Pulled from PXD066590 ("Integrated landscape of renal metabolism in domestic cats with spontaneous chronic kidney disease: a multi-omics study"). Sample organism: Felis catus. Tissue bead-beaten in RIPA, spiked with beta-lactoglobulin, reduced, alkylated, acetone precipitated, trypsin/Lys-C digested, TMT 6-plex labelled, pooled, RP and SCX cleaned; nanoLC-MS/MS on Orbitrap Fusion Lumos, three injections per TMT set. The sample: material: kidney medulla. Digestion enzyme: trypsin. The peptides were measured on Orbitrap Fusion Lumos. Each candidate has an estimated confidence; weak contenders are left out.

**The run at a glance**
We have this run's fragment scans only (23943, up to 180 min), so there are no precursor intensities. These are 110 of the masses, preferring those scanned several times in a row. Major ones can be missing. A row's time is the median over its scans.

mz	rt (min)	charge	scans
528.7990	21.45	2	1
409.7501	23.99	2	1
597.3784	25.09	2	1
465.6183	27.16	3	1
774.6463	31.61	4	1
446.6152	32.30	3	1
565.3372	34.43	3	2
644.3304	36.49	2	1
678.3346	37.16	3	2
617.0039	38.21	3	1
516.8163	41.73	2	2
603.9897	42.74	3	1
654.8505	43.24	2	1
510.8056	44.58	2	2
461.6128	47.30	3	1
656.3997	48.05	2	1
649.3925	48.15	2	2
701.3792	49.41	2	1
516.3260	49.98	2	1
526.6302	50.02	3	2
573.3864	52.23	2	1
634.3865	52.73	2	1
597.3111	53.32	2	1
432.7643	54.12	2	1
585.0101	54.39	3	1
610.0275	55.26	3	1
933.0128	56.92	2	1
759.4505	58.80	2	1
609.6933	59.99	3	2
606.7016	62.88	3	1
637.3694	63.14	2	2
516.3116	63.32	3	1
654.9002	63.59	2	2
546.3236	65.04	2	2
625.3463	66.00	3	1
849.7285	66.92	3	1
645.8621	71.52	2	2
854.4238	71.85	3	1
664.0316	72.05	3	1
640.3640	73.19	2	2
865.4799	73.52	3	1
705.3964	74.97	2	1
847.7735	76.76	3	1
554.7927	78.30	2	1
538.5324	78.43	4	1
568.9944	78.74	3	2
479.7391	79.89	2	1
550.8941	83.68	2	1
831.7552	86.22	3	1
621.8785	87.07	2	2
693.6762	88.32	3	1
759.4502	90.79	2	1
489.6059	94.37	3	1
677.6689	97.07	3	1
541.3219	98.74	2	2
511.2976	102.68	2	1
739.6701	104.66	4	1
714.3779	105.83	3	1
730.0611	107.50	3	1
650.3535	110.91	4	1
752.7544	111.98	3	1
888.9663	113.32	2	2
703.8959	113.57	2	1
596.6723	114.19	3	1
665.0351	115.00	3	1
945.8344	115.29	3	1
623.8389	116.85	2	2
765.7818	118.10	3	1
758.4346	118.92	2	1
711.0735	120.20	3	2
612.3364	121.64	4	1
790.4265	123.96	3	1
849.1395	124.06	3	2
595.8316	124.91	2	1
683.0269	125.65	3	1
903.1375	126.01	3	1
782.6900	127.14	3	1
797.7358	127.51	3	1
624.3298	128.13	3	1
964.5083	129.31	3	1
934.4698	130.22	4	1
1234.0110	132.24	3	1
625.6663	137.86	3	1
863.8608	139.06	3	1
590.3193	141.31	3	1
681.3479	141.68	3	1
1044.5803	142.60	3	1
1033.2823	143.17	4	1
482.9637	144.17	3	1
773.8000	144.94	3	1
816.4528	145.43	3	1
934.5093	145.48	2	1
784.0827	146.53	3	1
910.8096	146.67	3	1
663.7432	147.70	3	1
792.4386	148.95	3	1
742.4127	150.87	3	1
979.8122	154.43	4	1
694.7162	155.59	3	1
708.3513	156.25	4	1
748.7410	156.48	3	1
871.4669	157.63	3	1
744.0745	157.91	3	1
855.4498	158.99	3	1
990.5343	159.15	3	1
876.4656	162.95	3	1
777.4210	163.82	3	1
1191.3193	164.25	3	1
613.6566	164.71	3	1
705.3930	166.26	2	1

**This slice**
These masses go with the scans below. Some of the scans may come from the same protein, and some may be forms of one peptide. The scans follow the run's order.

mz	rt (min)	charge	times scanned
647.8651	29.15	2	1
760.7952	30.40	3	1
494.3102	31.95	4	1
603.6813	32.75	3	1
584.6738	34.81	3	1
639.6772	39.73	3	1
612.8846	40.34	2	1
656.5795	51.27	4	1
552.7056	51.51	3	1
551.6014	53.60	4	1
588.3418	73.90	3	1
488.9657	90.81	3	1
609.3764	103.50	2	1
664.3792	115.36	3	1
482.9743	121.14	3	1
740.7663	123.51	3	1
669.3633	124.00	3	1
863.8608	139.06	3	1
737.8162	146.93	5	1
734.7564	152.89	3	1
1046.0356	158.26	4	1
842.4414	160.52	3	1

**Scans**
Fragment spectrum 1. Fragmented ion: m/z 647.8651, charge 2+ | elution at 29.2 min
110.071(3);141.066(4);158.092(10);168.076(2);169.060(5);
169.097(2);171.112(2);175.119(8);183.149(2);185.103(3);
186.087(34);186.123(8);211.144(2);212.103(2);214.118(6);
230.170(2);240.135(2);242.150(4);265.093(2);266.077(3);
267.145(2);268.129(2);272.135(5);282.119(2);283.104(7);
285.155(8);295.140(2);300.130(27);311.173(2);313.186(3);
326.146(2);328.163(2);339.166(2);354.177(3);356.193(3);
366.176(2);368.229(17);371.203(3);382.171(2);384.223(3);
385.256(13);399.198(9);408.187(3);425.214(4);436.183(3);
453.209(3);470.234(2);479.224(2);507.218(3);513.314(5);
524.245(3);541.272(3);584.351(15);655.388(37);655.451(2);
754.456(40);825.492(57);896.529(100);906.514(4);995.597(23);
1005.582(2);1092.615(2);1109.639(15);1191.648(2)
Putative IDs:
1) NANVAAVAAQPLR, high
Protein: Apolipoprotein E (NOP53, A0ABI7Y791)
Assignments:
y1 175.119
y3 385.256
y4 513.314
y5 584.351
y6 655.388
y7 754.456
y8 825.492
y9 896.529
y10 995.597
y11 1109.639
b2 186.087
b3 300.130
b4 399.198
b5 470.234
b6 541.272
y3-NH3 368.229
y11-NH3 1092.615
b2-H2O 168.076
b2-NH3 169.060
b3-H2O 282.119
b3-NH3 283.104
b4-NH3 382.171
b5-NH3 453.209
b6-NH3 524.245
a2 158.092
a3 272.135
a4 371.203
VA internal 171.112
PL-CO internal 183.149
NV-CO internal 186.123
PL internal 211.144
NV internal 214.118
VAA internal 242.150
ANV internal 285.155
AAVA internal 313.186
ANVA internal 356.193

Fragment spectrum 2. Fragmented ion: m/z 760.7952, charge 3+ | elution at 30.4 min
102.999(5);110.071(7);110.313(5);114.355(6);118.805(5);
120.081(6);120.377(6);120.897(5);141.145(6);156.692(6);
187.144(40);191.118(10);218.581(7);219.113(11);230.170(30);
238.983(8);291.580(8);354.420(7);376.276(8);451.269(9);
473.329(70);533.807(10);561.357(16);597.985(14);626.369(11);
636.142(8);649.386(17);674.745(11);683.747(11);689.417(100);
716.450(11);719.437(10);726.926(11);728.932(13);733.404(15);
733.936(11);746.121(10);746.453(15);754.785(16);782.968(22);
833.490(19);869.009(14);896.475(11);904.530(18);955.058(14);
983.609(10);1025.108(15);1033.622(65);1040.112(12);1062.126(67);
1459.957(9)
Putative IDs:
1) TIPITREEK(+229.16)PAVTAAPK(+229.16), fairly high
Protein: Alpha-crystallin B chain (CRYAB, A0ABI7Z4K2)
Assignments:
y1 376.276
y2 473.329
y5 716.450
y8 983.609
y15²⁺ 1033.622
y15³⁺ 689.417
b9²⁺ 649.386
b12²⁺ 782.968
b13²⁺ 833.490
b14²⁺ 869.009
b15²⁺ 904.530
y15-NH3²⁺ 1025.108
a2 187.144
p-H2O³⁺ 754.785
intact tag 230.170

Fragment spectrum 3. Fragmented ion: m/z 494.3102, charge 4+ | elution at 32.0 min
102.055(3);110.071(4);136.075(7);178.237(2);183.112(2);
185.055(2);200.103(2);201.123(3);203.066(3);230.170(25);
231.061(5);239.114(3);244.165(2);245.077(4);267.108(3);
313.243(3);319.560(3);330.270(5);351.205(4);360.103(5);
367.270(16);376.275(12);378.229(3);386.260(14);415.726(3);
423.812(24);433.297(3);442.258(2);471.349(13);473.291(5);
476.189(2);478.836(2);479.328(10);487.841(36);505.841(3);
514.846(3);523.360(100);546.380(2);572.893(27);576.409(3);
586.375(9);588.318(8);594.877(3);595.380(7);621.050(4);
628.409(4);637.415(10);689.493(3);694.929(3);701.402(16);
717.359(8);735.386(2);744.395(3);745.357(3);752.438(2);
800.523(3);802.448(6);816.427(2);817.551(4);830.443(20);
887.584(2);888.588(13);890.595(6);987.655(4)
Putative IDs:
1) LK(+229.16)DDEVAQLK(+229.16)K(+229.16), high
Protein: L-lactate dehydrogenase (LDHB, A0ABI7YQD8)
Assignments:
y1 376.275
y2²⁺ 367.270
y3²⁺ 423.812
y4²⁺ 487.841
y5²⁺ 523.360
y6²⁺ 572.893
y7²⁺ 637.415
y8²⁺ 694.929
y9²⁺ 752.438
y10³⁺ 621.050
b2 471.349
b3 586.375
b4 701.402
b4²⁺ 351.205
b5 830.443
b5²⁺ 415.726
y4-NH3²⁺ 479.328
y5-NH3²⁺ 514.846
y7-H2O²⁺ 628.409
a5 802.448
AQ internal 200.103
DD-CO internal 203.066
DD internal 231.061
DE internal 245.077
DDE internal 360.103
K(+229.16)D internal 473.291
K(+229.16)DD internal 588.318
K(+229.16)DDE internal 717.359
E immonium 102.055
intact tag 230.170

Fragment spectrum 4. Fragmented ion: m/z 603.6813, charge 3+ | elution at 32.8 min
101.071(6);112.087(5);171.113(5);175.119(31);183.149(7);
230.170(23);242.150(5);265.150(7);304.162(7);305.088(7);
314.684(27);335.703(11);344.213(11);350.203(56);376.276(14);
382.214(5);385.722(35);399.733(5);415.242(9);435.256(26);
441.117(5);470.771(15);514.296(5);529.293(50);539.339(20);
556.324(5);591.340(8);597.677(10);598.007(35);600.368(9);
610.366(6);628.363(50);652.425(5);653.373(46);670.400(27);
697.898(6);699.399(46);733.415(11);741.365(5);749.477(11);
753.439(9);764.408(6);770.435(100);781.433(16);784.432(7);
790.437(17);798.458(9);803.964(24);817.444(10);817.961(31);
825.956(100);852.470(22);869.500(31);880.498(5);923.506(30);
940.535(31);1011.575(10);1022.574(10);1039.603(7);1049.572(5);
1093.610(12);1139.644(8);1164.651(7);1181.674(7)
Putative IDs:
1) (+229.16)-NANVAAVAAQPLRER, high
Protein: Apolipoprotein E (NOP53, A0ABI7Y791)
Assignments:
y1 175.119
y2 304.162
y5 670.400
y5²⁺ 335.703
y6 798.458
y6²⁺ 399.733
y7²⁺ 435.256
y8²⁺ 470.771
y9 1039.603
y11 1181.674
y11²⁺ 591.340
y13²⁺ 697.898
y14²⁺ 733.415
b1 344.213
b3 529.293
b4 628.363
b5 699.399
b6 770.435
b7 869.500
b8 940.535
b9 1011.575
b10 1139.644
b13²⁺ 753.439
b14²⁺ 817.961
y4-NH3 556.324
y5-NH3 653.373
y6-NH3 781.433
y9-NH3 1022.574
y10-NH3 1093.610
y11-NH3 1164.651
b7-NH3 852.470
b8-NH3 923.506
a4 600.368
p-H2O³⁺ 597.677
p-NH3³⁺ 598.007
VA internal 171.113
VAA internal 242.150
Q immonium 101.071
R-NH3 immonium 112.087
intact tag 230.170

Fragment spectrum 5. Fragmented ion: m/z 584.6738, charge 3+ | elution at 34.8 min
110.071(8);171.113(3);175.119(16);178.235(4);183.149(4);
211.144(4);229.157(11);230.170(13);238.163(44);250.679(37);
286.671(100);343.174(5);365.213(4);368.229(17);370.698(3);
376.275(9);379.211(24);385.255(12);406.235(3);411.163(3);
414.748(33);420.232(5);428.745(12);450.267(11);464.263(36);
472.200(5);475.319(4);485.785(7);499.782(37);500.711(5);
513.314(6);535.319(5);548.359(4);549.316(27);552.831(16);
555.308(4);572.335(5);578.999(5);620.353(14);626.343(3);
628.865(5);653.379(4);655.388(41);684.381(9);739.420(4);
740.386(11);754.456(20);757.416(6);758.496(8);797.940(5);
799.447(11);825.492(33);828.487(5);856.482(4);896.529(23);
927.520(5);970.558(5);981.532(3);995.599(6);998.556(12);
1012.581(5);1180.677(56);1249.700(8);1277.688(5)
Compared with scan 1, this peptide measures about 457.28 Da heavier. Recurring here: that scan's y1, y3, y4, y6, y7, y8, y9 and y10. Moved by the same mass: that scan's b3 to 757.416 (b5 here), b4 to 856.482 (b6 here), b5 to 927.520 (b7 here), b6 to 998.556 (b8 here).
Putative IDs:
1) (+229.16)-ARN(+0.98)ANVAAVAAQPLR, high
Protein: Apolipoprotein E (NOP53, A0ABI7Y791)
Assignments:
y1 175.119
y3 385.255
y4 513.314
y6 655.388
y7 754.456
y8 825.492
y9 896.529
y10 995.599
y12 1180.677
b2²⁺ 229.157
b3 572.335
b3²⁺ 286.671
b5 757.416
b5²⁺ 379.211
b6 856.482
b6²⁺ 428.745
b7 927.520
b7²⁺ 464.263
b8 998.556
b8²⁺ 499.782
b9²⁺ 549.316
b11²⁺ 620.353
b12²⁺ 684.381
y3-NH3 368.229
b3-NH3 555.308
b4-NH3 626.343
b5-NH3 740.386
b5-NH3²⁺ 370.698
b6-NH3²⁺ 420.232
b8-NH3 981.532
a6 828.487
a8 970.558
p-NH3³⁺ 578.999
VA internal 171.113
PL-CO internal 183.149
PL internal 211.144
RN(+0.98)A internal 343.174
intact tag 230.170

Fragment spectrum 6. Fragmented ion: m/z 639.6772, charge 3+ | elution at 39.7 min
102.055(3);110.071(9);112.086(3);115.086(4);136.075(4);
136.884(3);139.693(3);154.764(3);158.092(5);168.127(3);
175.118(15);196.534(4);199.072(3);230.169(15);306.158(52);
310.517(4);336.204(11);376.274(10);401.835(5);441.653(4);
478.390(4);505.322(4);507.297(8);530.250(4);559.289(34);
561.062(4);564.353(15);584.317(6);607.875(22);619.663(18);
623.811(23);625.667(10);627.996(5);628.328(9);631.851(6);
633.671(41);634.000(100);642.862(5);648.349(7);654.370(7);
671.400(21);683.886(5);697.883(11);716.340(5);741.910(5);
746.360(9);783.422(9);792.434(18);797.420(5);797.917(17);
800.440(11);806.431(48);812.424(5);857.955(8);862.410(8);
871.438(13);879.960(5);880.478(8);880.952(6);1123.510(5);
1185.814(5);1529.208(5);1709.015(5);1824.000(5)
Putative IDs:
1) (+229.16)-GRLDEVREQVAEMR, fairly high
Protein: Apolipoprotein E (NOP53, A0ABI7Y791)
Assignments:
y1 175.118
y2 306.158
y7 862.410
y9²⁺ 559.289
y10²⁺ 623.811
b4 671.400
b4²⁺ 336.204
b5 800.440
b11²⁺ 741.910
b12²⁺ 806.431
y1-NH3 158.092
y6-NH3 716.340
b4-NH3 654.370
b5-NH3 783.422
b8-NH3²⁺ 584.317
b9-NH3²⁺ 648.349
b10-NH3²⁺ 697.883
b12-H2O²⁺ 797.420
b12-NH3²⁺ 797.917
p-H2O³⁺ 633.671
p-NH3³⁺ 634.000
E immonium 102.055
R-NH3 immonium 112.086
intact tag 230.169

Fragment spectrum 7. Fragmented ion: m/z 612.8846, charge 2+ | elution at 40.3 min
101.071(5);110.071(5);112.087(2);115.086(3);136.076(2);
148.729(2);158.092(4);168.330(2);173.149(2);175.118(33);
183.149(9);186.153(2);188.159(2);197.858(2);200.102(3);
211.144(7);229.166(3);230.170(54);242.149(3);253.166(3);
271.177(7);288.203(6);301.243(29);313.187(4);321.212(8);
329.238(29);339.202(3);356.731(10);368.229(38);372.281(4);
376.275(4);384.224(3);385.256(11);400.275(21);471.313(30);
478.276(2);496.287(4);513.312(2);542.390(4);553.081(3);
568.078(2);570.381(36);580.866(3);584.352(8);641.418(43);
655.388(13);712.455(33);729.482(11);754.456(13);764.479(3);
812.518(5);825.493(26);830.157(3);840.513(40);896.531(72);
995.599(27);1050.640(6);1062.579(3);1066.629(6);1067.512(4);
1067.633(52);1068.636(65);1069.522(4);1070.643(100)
Compared with scan 1, this peptide measures about 69.96 Da lighter. The peaks in common include scan 1's y1, y3, y4, y5, y6, y7, y8 and y9. Shifted by that mass: scan 1's b4 to 329.238 (b1 here), b5 to 400.275 (b2 here), b6 to 471.313 (b3 here).
Putative IDs:
1) (+229.16)-VAAVAAQPLR, high
Protein: Apolipoprotein E (NOP53, A0ABI7Y791)
Assignments:
y1 175.118
y2 288.203
y3 385.256
y4 513.312
y5 584.352
y6 655.388
y7 754.456
y8 825.493
y9 896.531
b1 329.238
b2 400.275
b3 471.313
b4 570.381
b5 641.418
b6 712.455
b7 840.513
b9 1050.640
y1-NH3 158.092
y2-NH3 271.177
y3-NH3 368.229
y4-NH3 496.287
a1 301.243
a2 372.281
a4 542.390
a7 812.518
PL-CO internal 183.149
AQ internal 200.102
PL internal 211.144
AAV internal 242.149
AAVA internal 313.187
QPL internal 339.202
Q immonium 101.071
R-NH3 immonium 112.087
intact tag 230.170

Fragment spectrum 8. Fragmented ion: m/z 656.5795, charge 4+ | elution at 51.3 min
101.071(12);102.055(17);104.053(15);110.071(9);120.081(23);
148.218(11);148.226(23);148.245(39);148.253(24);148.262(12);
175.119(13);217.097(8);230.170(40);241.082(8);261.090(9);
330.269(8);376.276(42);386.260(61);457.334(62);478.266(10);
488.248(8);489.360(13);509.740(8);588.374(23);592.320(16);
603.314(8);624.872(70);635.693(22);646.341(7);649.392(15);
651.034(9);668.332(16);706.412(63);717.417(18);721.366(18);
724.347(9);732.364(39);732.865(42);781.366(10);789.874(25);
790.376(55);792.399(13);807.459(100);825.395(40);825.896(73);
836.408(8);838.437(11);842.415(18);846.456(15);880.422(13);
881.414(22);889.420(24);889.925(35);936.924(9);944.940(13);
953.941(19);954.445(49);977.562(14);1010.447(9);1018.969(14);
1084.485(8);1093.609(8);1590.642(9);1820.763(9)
Putative IDs:
1) VK(+229.16)MEEQADQMRQQAEAFQAR, high
Protein: Apolipoprotein E (NOP53, A0ABI7Y791)
Assignments:
y1 175.119
y5 592.320
y6 721.366
y7 792.399
y11²⁺ 668.332
y12²⁺ 732.364
y13²⁺ 789.874
y14²⁺ 825.395
y15²⁺ 889.420
y16²⁺ 953.941
y17⁴⁺ 509.740
b2 457.334
b3 588.374
b4 717.417
b5 846.456
y13-NH3²⁺ 781.366
y15-H2O²⁺ 880.422
y16-H2O²⁺ 944.940
Q immonium 101.071
E immonium 102.055
M immonium 104.053
F immonium 120.081
intact tag 230.170
y12²⁺ iso1 732.865
y14²⁺ iso1 825.896
y15²⁺ iso1 889.925

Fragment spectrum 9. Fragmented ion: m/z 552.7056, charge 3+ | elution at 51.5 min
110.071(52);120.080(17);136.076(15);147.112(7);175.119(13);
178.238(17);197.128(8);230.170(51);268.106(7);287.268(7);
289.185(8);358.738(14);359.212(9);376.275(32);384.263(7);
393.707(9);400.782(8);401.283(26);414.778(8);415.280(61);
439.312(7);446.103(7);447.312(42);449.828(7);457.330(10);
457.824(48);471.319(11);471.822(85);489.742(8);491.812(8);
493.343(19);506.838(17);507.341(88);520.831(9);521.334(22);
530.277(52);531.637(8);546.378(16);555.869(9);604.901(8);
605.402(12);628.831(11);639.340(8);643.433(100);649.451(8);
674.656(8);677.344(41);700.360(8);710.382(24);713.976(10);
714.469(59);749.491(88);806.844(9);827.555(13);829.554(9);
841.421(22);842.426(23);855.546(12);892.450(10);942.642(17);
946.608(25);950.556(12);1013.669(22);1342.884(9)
Putative IDs:
1) (+229.16)-EK(+229.16)LIAPVAK(+229.16), high
Protein: L-lactate dehydrogenase (LDHB, A0ABI7YQD8)
Assignments:
y1 376.275
y2 447.312
y3 546.378
y4 643.433
y5 714.469
y6 827.555
y8²⁺ 649.451
b1 359.212
b2²⁺ 358.738
b3 829.554
b3²⁺ 415.280
b4 942.642
b4²⁺ 471.822
b5 1013.669
b5²⁺ 507.341
b6²⁺ 555.869
b7²⁺ 605.402
PV internal 197.128
intact tag 230.170

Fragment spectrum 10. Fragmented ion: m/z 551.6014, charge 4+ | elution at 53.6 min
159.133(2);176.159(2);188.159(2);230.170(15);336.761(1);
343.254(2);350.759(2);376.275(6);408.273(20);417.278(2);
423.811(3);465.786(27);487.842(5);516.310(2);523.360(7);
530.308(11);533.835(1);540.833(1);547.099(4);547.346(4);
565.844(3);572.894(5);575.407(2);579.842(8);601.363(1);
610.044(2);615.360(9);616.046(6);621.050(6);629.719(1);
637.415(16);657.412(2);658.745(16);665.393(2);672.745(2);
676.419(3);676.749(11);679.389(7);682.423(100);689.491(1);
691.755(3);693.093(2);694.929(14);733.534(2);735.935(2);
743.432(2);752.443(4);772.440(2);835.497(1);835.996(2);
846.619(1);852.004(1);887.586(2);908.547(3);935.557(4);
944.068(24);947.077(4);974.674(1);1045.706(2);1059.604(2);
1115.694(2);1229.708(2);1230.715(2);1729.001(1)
Relative to scan 3, this peptide measures about 229.16 Da heavier. Shared peaks include that scan's y3²⁺, y4²⁺, y5²⁺, y6²⁺, y7²⁺, y8²⁺, y9²⁺ and y10³⁺. Moved by the same mass, divided by the ion's charge: that scan's b4²⁺ to 465.786, b5 to 1059.604, b5²⁺ to 530.308.
Putative IDs:
1) (+229.16)-LK(+229.16)DDEVAQLK(+229.16)K(+229.16), high
Protein: L-lactate dehydrogenase (LDHB, A0ABI7YQD8)
Assignments:
y1 376.275
y2 733.534
y3 846.619
y3²⁺ 423.811
y4 974.674
y4²⁺ 487.842
y5 1045.706
y5²⁺ 523.360
y6²⁺ 572.894
y7²⁺ 637.415
y8²⁺ 694.929
y9²⁺ 752.443
y10³⁺ 621.050
b1 343.254
b2²⁺ 350.759
b3²⁺ 408.273
b4²⁺ 465.786
b5 1059.604
b5²⁺ 530.308
b6²⁺ 579.842
b7 1229.708
b7²⁺ 615.360
b8²⁺ 679.389
b9²⁺ 735.935
b10³⁺ 610.044
y9-H2O²⁺ 743.432
p-H2O⁴⁺ 547.099
p-NH3⁴⁺ 547.346
intact tag 230.170
b7 iso1 1230.715

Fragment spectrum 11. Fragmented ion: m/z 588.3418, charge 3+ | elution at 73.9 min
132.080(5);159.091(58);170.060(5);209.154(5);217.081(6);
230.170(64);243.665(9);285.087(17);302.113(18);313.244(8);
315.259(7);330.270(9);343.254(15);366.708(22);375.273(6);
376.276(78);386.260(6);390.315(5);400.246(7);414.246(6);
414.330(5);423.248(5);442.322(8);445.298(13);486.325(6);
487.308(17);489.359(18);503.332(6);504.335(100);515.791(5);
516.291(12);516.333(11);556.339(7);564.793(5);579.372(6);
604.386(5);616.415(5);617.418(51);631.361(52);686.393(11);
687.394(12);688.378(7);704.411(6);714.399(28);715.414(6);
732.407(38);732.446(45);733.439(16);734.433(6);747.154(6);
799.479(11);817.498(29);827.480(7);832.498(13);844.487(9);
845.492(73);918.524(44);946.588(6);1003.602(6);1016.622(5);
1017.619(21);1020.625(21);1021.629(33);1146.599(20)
Putative IDs:
1) K(+229.16)SADTLWDIQK(+229.16), medium
2) (+229.16)-KSADTLWDIQK(+229.16), very low
Localization is not certain.
Protein: L-lactate dehydrogenase (LDHB, A0ABI7YQD8)
Assignments, assuming the first:
y1 376.276
y2 504.335
y3 617.418
y4 732.446
y5 918.524
b2 445.298
b3 516.333
b4 631.361
b5 732.407
b5²⁺ 366.708
b6 845.492
b6²⁺ 423.248
b7²⁺ 516.291
b8 1146.599
y2-H2O 486.325
y2-NH3 487.308
y4-NH3 715.414
b5-H2O 714.399
b6-H2O 827.480
b6-H2O²⁺ 414.246
b8-H2O²⁺ 564.793
a1 330.270
a5 704.411
a6 817.498
DT internal 217.081
WD internal 302.113
W immonium 159.091
intact tag 230.170

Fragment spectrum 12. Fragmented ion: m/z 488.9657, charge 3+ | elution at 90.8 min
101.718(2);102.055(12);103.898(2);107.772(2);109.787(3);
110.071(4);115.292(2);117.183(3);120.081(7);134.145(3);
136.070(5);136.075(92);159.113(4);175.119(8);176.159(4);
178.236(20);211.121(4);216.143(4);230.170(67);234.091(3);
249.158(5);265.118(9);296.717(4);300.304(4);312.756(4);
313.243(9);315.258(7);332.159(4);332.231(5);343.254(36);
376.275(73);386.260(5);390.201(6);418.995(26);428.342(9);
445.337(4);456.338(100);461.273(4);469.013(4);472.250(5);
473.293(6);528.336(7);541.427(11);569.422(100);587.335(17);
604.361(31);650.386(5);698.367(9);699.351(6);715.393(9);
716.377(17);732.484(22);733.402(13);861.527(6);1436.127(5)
Putative IDs:
1) (+229.16)-LLIYENNK(+229.16), high
Protein: Ig lambda variable (A0A291NH73)
Assignments:
y1 376.275
y3 604.361
y4 733.402
b1 343.254
b2 456.338
b3 569.422
b4 732.484
b5 861.527
y2-NH3 473.293
y3-NH3 587.335
y4-H2O 715.393
y4-NH3 716.377
a1 315.258
a2 428.342
a3 541.427
E immonium 102.055
Y immonium 136.075
intact tag 230.170

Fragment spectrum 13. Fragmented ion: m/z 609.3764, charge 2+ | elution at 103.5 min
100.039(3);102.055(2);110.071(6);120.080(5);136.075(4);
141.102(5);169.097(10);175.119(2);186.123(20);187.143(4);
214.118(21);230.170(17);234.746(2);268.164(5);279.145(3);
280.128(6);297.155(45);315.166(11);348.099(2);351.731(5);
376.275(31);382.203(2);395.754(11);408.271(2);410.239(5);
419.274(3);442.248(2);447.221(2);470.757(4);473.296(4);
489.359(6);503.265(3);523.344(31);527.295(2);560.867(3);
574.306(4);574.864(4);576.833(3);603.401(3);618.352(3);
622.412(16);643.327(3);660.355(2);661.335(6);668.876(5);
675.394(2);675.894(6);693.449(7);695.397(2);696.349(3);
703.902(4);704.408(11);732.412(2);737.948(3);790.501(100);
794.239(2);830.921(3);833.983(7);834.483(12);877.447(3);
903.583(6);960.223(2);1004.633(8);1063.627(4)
Putative IDs:
1) NVTLPAVFK(+229.16), high
Protein: Large ribosomal subunit protein uL4 (RPL4, A0ABI7XSW3)
Assignments:
y1 376.275
y2 523.344
y3 622.412
y4 693.449
y5 790.501
y5²⁺ 395.754
y6 903.583
y7 1004.633
b2 214.118
b3 315.166
b3-H2O 297.155
b4-H2O 410.239
a2 186.123
PA-CO internal 141.102
PA internal 169.097
PAV internal 268.164
F immonium 120.080
intact tag 230.170

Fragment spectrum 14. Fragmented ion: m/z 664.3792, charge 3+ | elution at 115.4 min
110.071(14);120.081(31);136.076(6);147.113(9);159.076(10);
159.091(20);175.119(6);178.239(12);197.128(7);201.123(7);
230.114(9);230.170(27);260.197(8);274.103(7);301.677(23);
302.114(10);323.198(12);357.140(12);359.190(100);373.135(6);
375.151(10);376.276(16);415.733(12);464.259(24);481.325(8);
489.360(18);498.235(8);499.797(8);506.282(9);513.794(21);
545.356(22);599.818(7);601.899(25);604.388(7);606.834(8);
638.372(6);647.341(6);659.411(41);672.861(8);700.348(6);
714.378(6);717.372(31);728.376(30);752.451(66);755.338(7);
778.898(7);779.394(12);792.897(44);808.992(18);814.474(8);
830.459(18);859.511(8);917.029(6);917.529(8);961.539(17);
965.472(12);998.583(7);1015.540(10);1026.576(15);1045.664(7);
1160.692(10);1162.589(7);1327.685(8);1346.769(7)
Putative IDs:
1) SADTLWDIQK(+229.16)DLK(+229.16), high
Protein: L-lactate dehydrogenase (LDHB, A0ABI7YQD8)
Assignments:
y1 376.276
y2 489.360
y3 604.388
y4²⁺ 481.325
y5²⁺ 545.356
y6²⁺ 601.899
y7²⁺ 659.411
y8²⁺ 752.451
y9²⁺ 808.992
y10²⁺ 859.511
y11²⁺ 917.029
b2 159.076
b3 274.103
b4 375.151
b4-H2O 357.140
W immonium 159.091
intact tag 230.170
y11²⁺ iso1 917.529

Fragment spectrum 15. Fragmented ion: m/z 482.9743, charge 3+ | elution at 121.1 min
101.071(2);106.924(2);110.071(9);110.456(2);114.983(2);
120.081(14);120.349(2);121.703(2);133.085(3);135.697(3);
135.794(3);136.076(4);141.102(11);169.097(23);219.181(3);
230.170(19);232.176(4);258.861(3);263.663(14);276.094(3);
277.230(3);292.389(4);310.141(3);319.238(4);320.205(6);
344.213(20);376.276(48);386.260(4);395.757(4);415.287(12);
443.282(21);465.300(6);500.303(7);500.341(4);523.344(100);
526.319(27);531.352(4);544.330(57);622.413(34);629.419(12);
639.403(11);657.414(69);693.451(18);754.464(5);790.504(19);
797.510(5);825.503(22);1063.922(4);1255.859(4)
Compared with scan 13, this peptide measures about 229.16 Da heavier. Shared peaks include that scan's y1, y2, y3, y4, y5 and y5²⁺. Shifted by that mass: scan 13's b2 to 443.282, b3 to 544.330.
Putative IDs:
1) (+229.16)-NVTLPAVFK(+229.16), high
Protein: Large ribosomal subunit protein uL4 (RPL4, A0ABI7XSW3)
Assignments:
y1 376.276
y2 523.344
y3 622.413
y4 693.451
y5 790.504
y5²⁺ 395.757
b1 344.213
b2 443.282
b3 544.330
b4 657.414
b5 754.464
b6 825.503
b3-H2O 526.319
b4-H2O 639.403
a2 415.287
a4 629.419
a6 797.510
PA-CO internal 141.102
PA internal 169.097
F immonium 120.081
intact tag 230.170

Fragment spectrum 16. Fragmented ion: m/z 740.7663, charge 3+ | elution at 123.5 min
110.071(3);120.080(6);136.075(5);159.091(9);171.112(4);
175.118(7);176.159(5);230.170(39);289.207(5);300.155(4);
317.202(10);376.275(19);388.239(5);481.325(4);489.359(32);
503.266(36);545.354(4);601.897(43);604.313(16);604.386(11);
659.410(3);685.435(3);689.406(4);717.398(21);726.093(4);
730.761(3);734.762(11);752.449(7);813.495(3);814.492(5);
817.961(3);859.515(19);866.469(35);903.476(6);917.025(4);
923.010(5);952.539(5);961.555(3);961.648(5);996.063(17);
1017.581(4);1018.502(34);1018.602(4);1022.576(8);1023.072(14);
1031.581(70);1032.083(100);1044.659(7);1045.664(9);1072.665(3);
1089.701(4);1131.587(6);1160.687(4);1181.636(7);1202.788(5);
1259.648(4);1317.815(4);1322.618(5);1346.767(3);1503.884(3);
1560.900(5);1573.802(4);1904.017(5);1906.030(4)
Compared with scan 14, the neutral mass is about 229.16 Da heavier. Recurring here: scan 14's y3, y4²⁺, y5²⁺, y6²⁺, y7²⁺, y8²⁺, y10²⁺ and y11²⁺. Shifted by that mass: that scan's b2 to 388.239, b3 to 503.266, b4 to 604.313.
Putative IDs:
1) (+229.16)-SADTLWDIQK(+229.16)DLK(+229.16), high
Protein: L-lactate dehydrogenase (LDHB, A0ABI7YQD8)
Assignments:
y1 376.275
y2 489.359
y3 604.386
y4 961.648
y4²⁺ 481.325
y5 1089.701
y5²⁺ 545.354
y6 1202.788
y6²⁺ 601.897
y7 1317.815
y7²⁺ 659.410
y8 1503.884
y8²⁺ 752.449
y10²⁺ 859.515
y11²⁺ 917.025
y12²⁺ 952.539
b1 317.202
b2 388.239
b3 503.266
b4 604.313
b5 717.398
b6 903.476
b7 1018.502
b8 1131.587
b9 1259.648
b11²⁺ 866.469
b12²⁺ 923.010
a1 289.207
a5 689.406
p-H2O³⁺ 734.762
W immonium 159.091
intact tag 230.170

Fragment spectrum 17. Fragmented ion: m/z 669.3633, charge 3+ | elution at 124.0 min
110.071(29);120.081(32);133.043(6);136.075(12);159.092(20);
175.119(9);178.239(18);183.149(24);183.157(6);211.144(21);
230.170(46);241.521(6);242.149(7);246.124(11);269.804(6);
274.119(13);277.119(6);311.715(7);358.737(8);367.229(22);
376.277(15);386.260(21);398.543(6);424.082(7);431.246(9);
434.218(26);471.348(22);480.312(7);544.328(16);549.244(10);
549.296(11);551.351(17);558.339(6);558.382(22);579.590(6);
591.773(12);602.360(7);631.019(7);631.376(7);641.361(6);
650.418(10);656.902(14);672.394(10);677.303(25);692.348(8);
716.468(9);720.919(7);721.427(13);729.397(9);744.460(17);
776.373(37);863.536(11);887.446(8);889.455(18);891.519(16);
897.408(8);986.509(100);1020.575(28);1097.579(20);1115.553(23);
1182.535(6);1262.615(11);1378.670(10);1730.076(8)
Putative IDs:
1) LK(+229.16)SWFEPLVQDMQR, high
Protein: Apolipoprotein E (NOP53, A0ABI7Y791)
Assignments:
y1 175.119
y3 434.218
y4 549.244
y5 677.303
y6 776.373
y7 889.455
y8 986.509
y9 1115.553
y10 1262.615
b2 471.348
b3 558.382
b4 744.460
b6 1020.575
a4 716.468
PL-CO internal 183.149
PL internal 211.144
SW-CO internal 246.124
SW internal 274.119
FE internal 277.119
K(+229.16)SW internal 631.376
F immonium 120.081
W immonium 159.092
intact tag 230.170

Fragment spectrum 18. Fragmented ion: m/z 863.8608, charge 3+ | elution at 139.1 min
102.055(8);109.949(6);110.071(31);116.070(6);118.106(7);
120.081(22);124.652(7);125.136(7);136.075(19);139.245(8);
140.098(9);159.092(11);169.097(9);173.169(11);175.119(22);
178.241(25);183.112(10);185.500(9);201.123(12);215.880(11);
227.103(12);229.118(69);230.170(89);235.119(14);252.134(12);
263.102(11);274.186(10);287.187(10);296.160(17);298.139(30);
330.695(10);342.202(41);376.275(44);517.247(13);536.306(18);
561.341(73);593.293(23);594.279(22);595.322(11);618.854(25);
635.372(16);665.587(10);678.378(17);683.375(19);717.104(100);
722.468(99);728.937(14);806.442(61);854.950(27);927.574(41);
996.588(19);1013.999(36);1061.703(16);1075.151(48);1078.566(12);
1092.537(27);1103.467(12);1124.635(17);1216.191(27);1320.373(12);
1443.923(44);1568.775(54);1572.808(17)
Putative IDs:
1) VELVPPTPAEIPTAIQSLK(+229.16)K(+229.16), fairly high
Protein: ATP synthase F(0) complex subunit g, mitochondrial (ATP5MG, A0ABI7Y1K6)
Assignments:
y1 376.275
y5 1061.703
y9 1443.923
y9²⁺ 722.468
y13²⁺ 927.574
y16²⁺ 1075.151
b2 229.118
b3 342.202
b6 635.372
a2 201.123
PPT internal 296.160
PAE internal 298.139
PPTPAE internal 593.293
E immonium 102.055
intact tag 230.170

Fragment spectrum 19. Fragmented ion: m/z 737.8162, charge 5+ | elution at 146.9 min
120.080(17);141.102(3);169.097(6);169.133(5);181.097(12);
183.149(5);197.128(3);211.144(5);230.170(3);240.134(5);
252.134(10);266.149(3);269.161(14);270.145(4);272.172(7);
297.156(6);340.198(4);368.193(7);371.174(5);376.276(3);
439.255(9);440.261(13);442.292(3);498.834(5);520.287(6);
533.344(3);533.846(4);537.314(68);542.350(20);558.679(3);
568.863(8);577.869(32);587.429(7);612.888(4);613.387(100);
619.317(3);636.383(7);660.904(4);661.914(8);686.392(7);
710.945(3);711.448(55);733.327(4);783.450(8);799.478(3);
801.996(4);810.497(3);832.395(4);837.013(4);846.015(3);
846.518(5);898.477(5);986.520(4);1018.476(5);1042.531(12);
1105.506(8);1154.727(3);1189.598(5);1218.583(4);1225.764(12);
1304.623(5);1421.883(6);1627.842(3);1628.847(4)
Putative IDs:
1) (+229.16)-K(+229.16)PAAGLSAAPVPTAPAAGAPLLDFGSDFVPPAPR, high
Protein: Reticulon (RTN4, A0ABI7VQU4)
Assignments:
y2 272.172
y4 440.261
y5 537.314
y5²⁺ 269.161
y6 636.383
y7 783.450
y8 898.477
y10 1042.531
y11 1189.598
y12 1304.623
y15 1627.842
b1 587.429
b5²⁺ 442.292
b6²⁺ 498.834
b7²⁺ 542.350
b8 1154.727
b8²⁺ 577.869
b9 1225.764
b9²⁺ 613.387
b10²⁺ 661.914
b11 1421.883
b11²⁺ 711.448
b13²⁺ 810.497
b14²⁺ 846.015
y5-NH3 520.287
b7-H2O²⁺ 533.344
b8-H2O²⁺ 568.863
b14-H2O²⁺ 837.013
PA-CO internal 141.102
PA internal 169.097
PV-CO internal 169.133
PL-CO internal 183.149
PV internal 197.128
PL internal 211.144
PAA internal 240.134
PTA-H2O internal 252.134
PPA internal 266.149
PTA internal 270.145
PAAG internal 297.156
PAAGA internal 368.193
PLLD internal 439.255
F immonium 120.080
intact tag 230.170
b7-H2O²⁺ iso1 533.846
b14²⁺ iso1 846.518
y15 iso1 1628.847

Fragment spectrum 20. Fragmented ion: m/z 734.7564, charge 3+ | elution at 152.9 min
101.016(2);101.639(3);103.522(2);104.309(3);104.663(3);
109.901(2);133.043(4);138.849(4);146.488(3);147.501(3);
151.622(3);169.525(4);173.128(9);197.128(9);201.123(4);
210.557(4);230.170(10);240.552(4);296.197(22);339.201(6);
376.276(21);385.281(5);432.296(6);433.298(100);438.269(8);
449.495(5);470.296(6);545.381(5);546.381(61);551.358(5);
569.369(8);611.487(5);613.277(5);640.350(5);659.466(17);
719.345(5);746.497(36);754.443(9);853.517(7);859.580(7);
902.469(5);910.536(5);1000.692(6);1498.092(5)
Putative IDs:
1) ITVVGVGQVGMAC(+57.02)AISILGK(+229.16), high
Protein: L-lactate dehydrogenase (LDHB, A0ABI7YQD8)
Assignments:
y1 376.276
y2 433.298
y3 546.381
y4 659.466
y5 746.497
y6 859.580
b5 470.296
b6 569.369
b8 754.443
b9 853.517
b10 910.536
b2-H2O 197.128
b3-H2O 296.197
b6-H2O 551.358
TV-CO internal 173.128
TV internal 201.123
C(cam) immonium 133.043
intact tag 230.170

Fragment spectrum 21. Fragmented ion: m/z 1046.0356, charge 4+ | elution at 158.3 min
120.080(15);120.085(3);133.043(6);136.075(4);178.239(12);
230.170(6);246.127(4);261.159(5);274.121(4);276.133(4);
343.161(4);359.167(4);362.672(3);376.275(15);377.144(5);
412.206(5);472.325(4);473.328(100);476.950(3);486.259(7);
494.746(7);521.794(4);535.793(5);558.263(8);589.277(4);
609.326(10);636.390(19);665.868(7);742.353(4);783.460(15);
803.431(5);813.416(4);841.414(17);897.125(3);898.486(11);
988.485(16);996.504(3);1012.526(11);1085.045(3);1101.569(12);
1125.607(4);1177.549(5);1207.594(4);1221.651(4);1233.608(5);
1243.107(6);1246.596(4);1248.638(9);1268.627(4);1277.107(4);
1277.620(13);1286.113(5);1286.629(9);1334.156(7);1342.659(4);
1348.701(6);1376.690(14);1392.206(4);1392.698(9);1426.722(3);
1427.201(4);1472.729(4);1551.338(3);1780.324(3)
Putative IDs:
1) RSDAQPSVFLFQPSLDELHTGSASIVC(+57.02)ILNDFYPK(+229.16), high
Protein: Ig kappa chain (A0A291NH05)
Assignments:
y1 376.275
y2 473.328
y3 636.390
y4 783.460
y5 898.486
y6 1012.526
y7 1125.607
b3 359.167
b5 558.263
b7 742.353
b8 841.414
b9 988.485
b9²⁺ 494.746
b10 1101.569
b11 1248.638
b12 1376.690
b24²⁺ 1286.113
b25²⁺ 1342.659
b26²⁺ 1392.206
b7-H2O²⁺ 362.672
b8-H2O²⁺ 412.206
b23-H2O²⁺ 1233.608
b24-NH3²⁺ 1277.620
b25-NH3²⁺ 1334.156
a8 813.416
a12 1348.701
C(+57.02)I-CO internal 246.127
FL internal 261.159
C(+57.02)I internal 274.121
FQ internal 276.133
LND internal 343.161
NDF internal 377.144
F immonium 120.080
C(cam) immonium 133.043
Y immonium 136.075
intact tag 230.170
b26²⁺ iso1 1392.698

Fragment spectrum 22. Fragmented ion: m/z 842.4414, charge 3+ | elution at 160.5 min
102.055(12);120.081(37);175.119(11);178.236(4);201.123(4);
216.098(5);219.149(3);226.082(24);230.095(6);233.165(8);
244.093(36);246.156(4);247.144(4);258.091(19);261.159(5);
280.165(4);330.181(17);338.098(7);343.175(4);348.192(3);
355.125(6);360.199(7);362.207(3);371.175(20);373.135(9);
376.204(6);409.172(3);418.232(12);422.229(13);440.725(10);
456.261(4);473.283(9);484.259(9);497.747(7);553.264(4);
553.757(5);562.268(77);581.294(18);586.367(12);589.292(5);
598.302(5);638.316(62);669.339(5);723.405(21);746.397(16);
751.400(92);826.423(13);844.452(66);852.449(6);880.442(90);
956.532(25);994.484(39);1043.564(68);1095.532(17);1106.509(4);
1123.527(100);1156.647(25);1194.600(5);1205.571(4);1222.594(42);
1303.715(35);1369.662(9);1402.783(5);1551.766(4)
Putative IDs:
1) (+229.16)-GMYGIENEVFLSLPC(+57.02)ILNAR, high
Protein: L-lactate dehydrogenase (LDHB, A0ABI7YQD8)
Assignments:
y1 175.119
y2 246.156
y3 360.199
y4 473.283
y5 586.367
y6 746.397
y7²⁺ 422.229
y8 956.532
y9 1043.564
y10 1156.647
y11 1303.715
y12 1402.783
b2 418.232
b3 581.294
b4 638.316
b5 751.400
b6 880.442
b7 994.484
b8 1123.527
b9 1222.594
b10 1369.662
y3-NH3 343.175
y7-NH3 826.423
b8-NH3 1106.509
b9-NH3 1205.571
b12-H2O 1551.766
a5 723.405
a6 852.449
a8 1095.532
a9 1194.600
LS internal 201.123
EN-CO internal 216.098
VF-CO internal 219.149
EN-H2O internal 226.082
PC(+57.02)-CO internal 230.095
FL-CO internal 233.165
EN internal 244.093
VF internal 247.144
PC(+57.02) internal 258.091
FL internal 261.159
FLS-H2O internal 330.181
FLS internal 348.192
ENE-H2O internal 355.125
LPC(+57.02) internal 371.175
ENE internal 373.135
LPC(+57.02)I internal 484.259
PC(+57.02)ILN internal 598.302
PC(+57.02)ILNA internal 669.339
E immonium 102.055
F immonium 120.081

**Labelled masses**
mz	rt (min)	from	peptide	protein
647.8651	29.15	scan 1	NANVAAVAAQPLR	NOP53
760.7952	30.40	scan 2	TIPITREEK(+229.16)PAVTAAPK(+229.16)	CRYAB
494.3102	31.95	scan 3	LK(+229.16)DDEVAQLK(+229.16)K(+229.16)	LDHB
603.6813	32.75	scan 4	(+229.16)-NANVAAVAAQPLRER	NOP53
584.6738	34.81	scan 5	(+229.16)-ARN(+0.98)ANVAAVAAQPLR	NOP53
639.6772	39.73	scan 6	(+229.16)-GRLDEVREQVAEMR	NOP53
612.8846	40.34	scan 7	(+229.16)-VAAVAAQPLR	NOP53
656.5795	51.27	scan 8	VK(+229.16)MEEQADQMRQQAEAFQAR	NOP53
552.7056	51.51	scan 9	(+229.16)-EK(+229.16)LIAPVAK(+229.16)	LDHB
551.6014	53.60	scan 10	(+229.16)-LK(+229.16)DDEVAQLK(+229.16)K(+229.16)	LDHB
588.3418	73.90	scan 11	K(+229.16)SADTLWDIQK(+229.16) (site uncertain)	LDHB
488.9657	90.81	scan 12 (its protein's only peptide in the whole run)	(+229.16)-LLIYENNK(+229.16)	Ig lambda variable (A0A291NH73) (rests on one peptide)
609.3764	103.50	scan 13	NVTLPAVFK(+229.16)	RPL4
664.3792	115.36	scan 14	SADTLWDIQK(+229.16)DLK(+229.16)	LDHB
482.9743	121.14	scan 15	(+229.16)-NVTLPAVFK(+229.16)	RPL4
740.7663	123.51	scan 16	(+229.16)-SADTLWDIQK(+229.16)DLK(+229.16)	LDHB
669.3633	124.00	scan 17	LK(+229.16)SWFEPLVQDMQR	NOP53
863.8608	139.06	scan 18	VELVPPTPAEIPTAIQSLK(+229.16)K(+229.16)	ATP5MG
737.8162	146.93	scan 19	(+229.16)-K(+229.16)PAAGLSAAPVPTAPAAGAPLLDFGSDFVPPAPR	RTN4
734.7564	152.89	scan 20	ITVVGVGQVGMAC(+57.02)AISILGK(+229.16)	LDHB
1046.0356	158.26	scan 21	RSDAQPSVFLFQPSLDELHTGSASIVC(+57.02)ILNDFYPK(+229.16)	Ig kappa chain (A0A291NH05)
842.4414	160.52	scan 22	(+229.16)-GMYGIENEVFLSLPC(+57.02)ILNAR	LDHB

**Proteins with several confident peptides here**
- Scans 1, 4, 5, 6, 7, 8 and 17: 7 peptides of Apolipoprotein E (NOP53, A0ABI7Y791). These scans cover residues 195-211 and 221-268 of its 293 residues.
- Scans 3, 9, 10, 11, 14, 16, 20 and 22: 6 peptides of L-lactate dehydrogenase (LDHB, A0ABI7YQD8). These scans cover residues 23-31, 41-60, 297-316 and 326-349 of its 351 residues.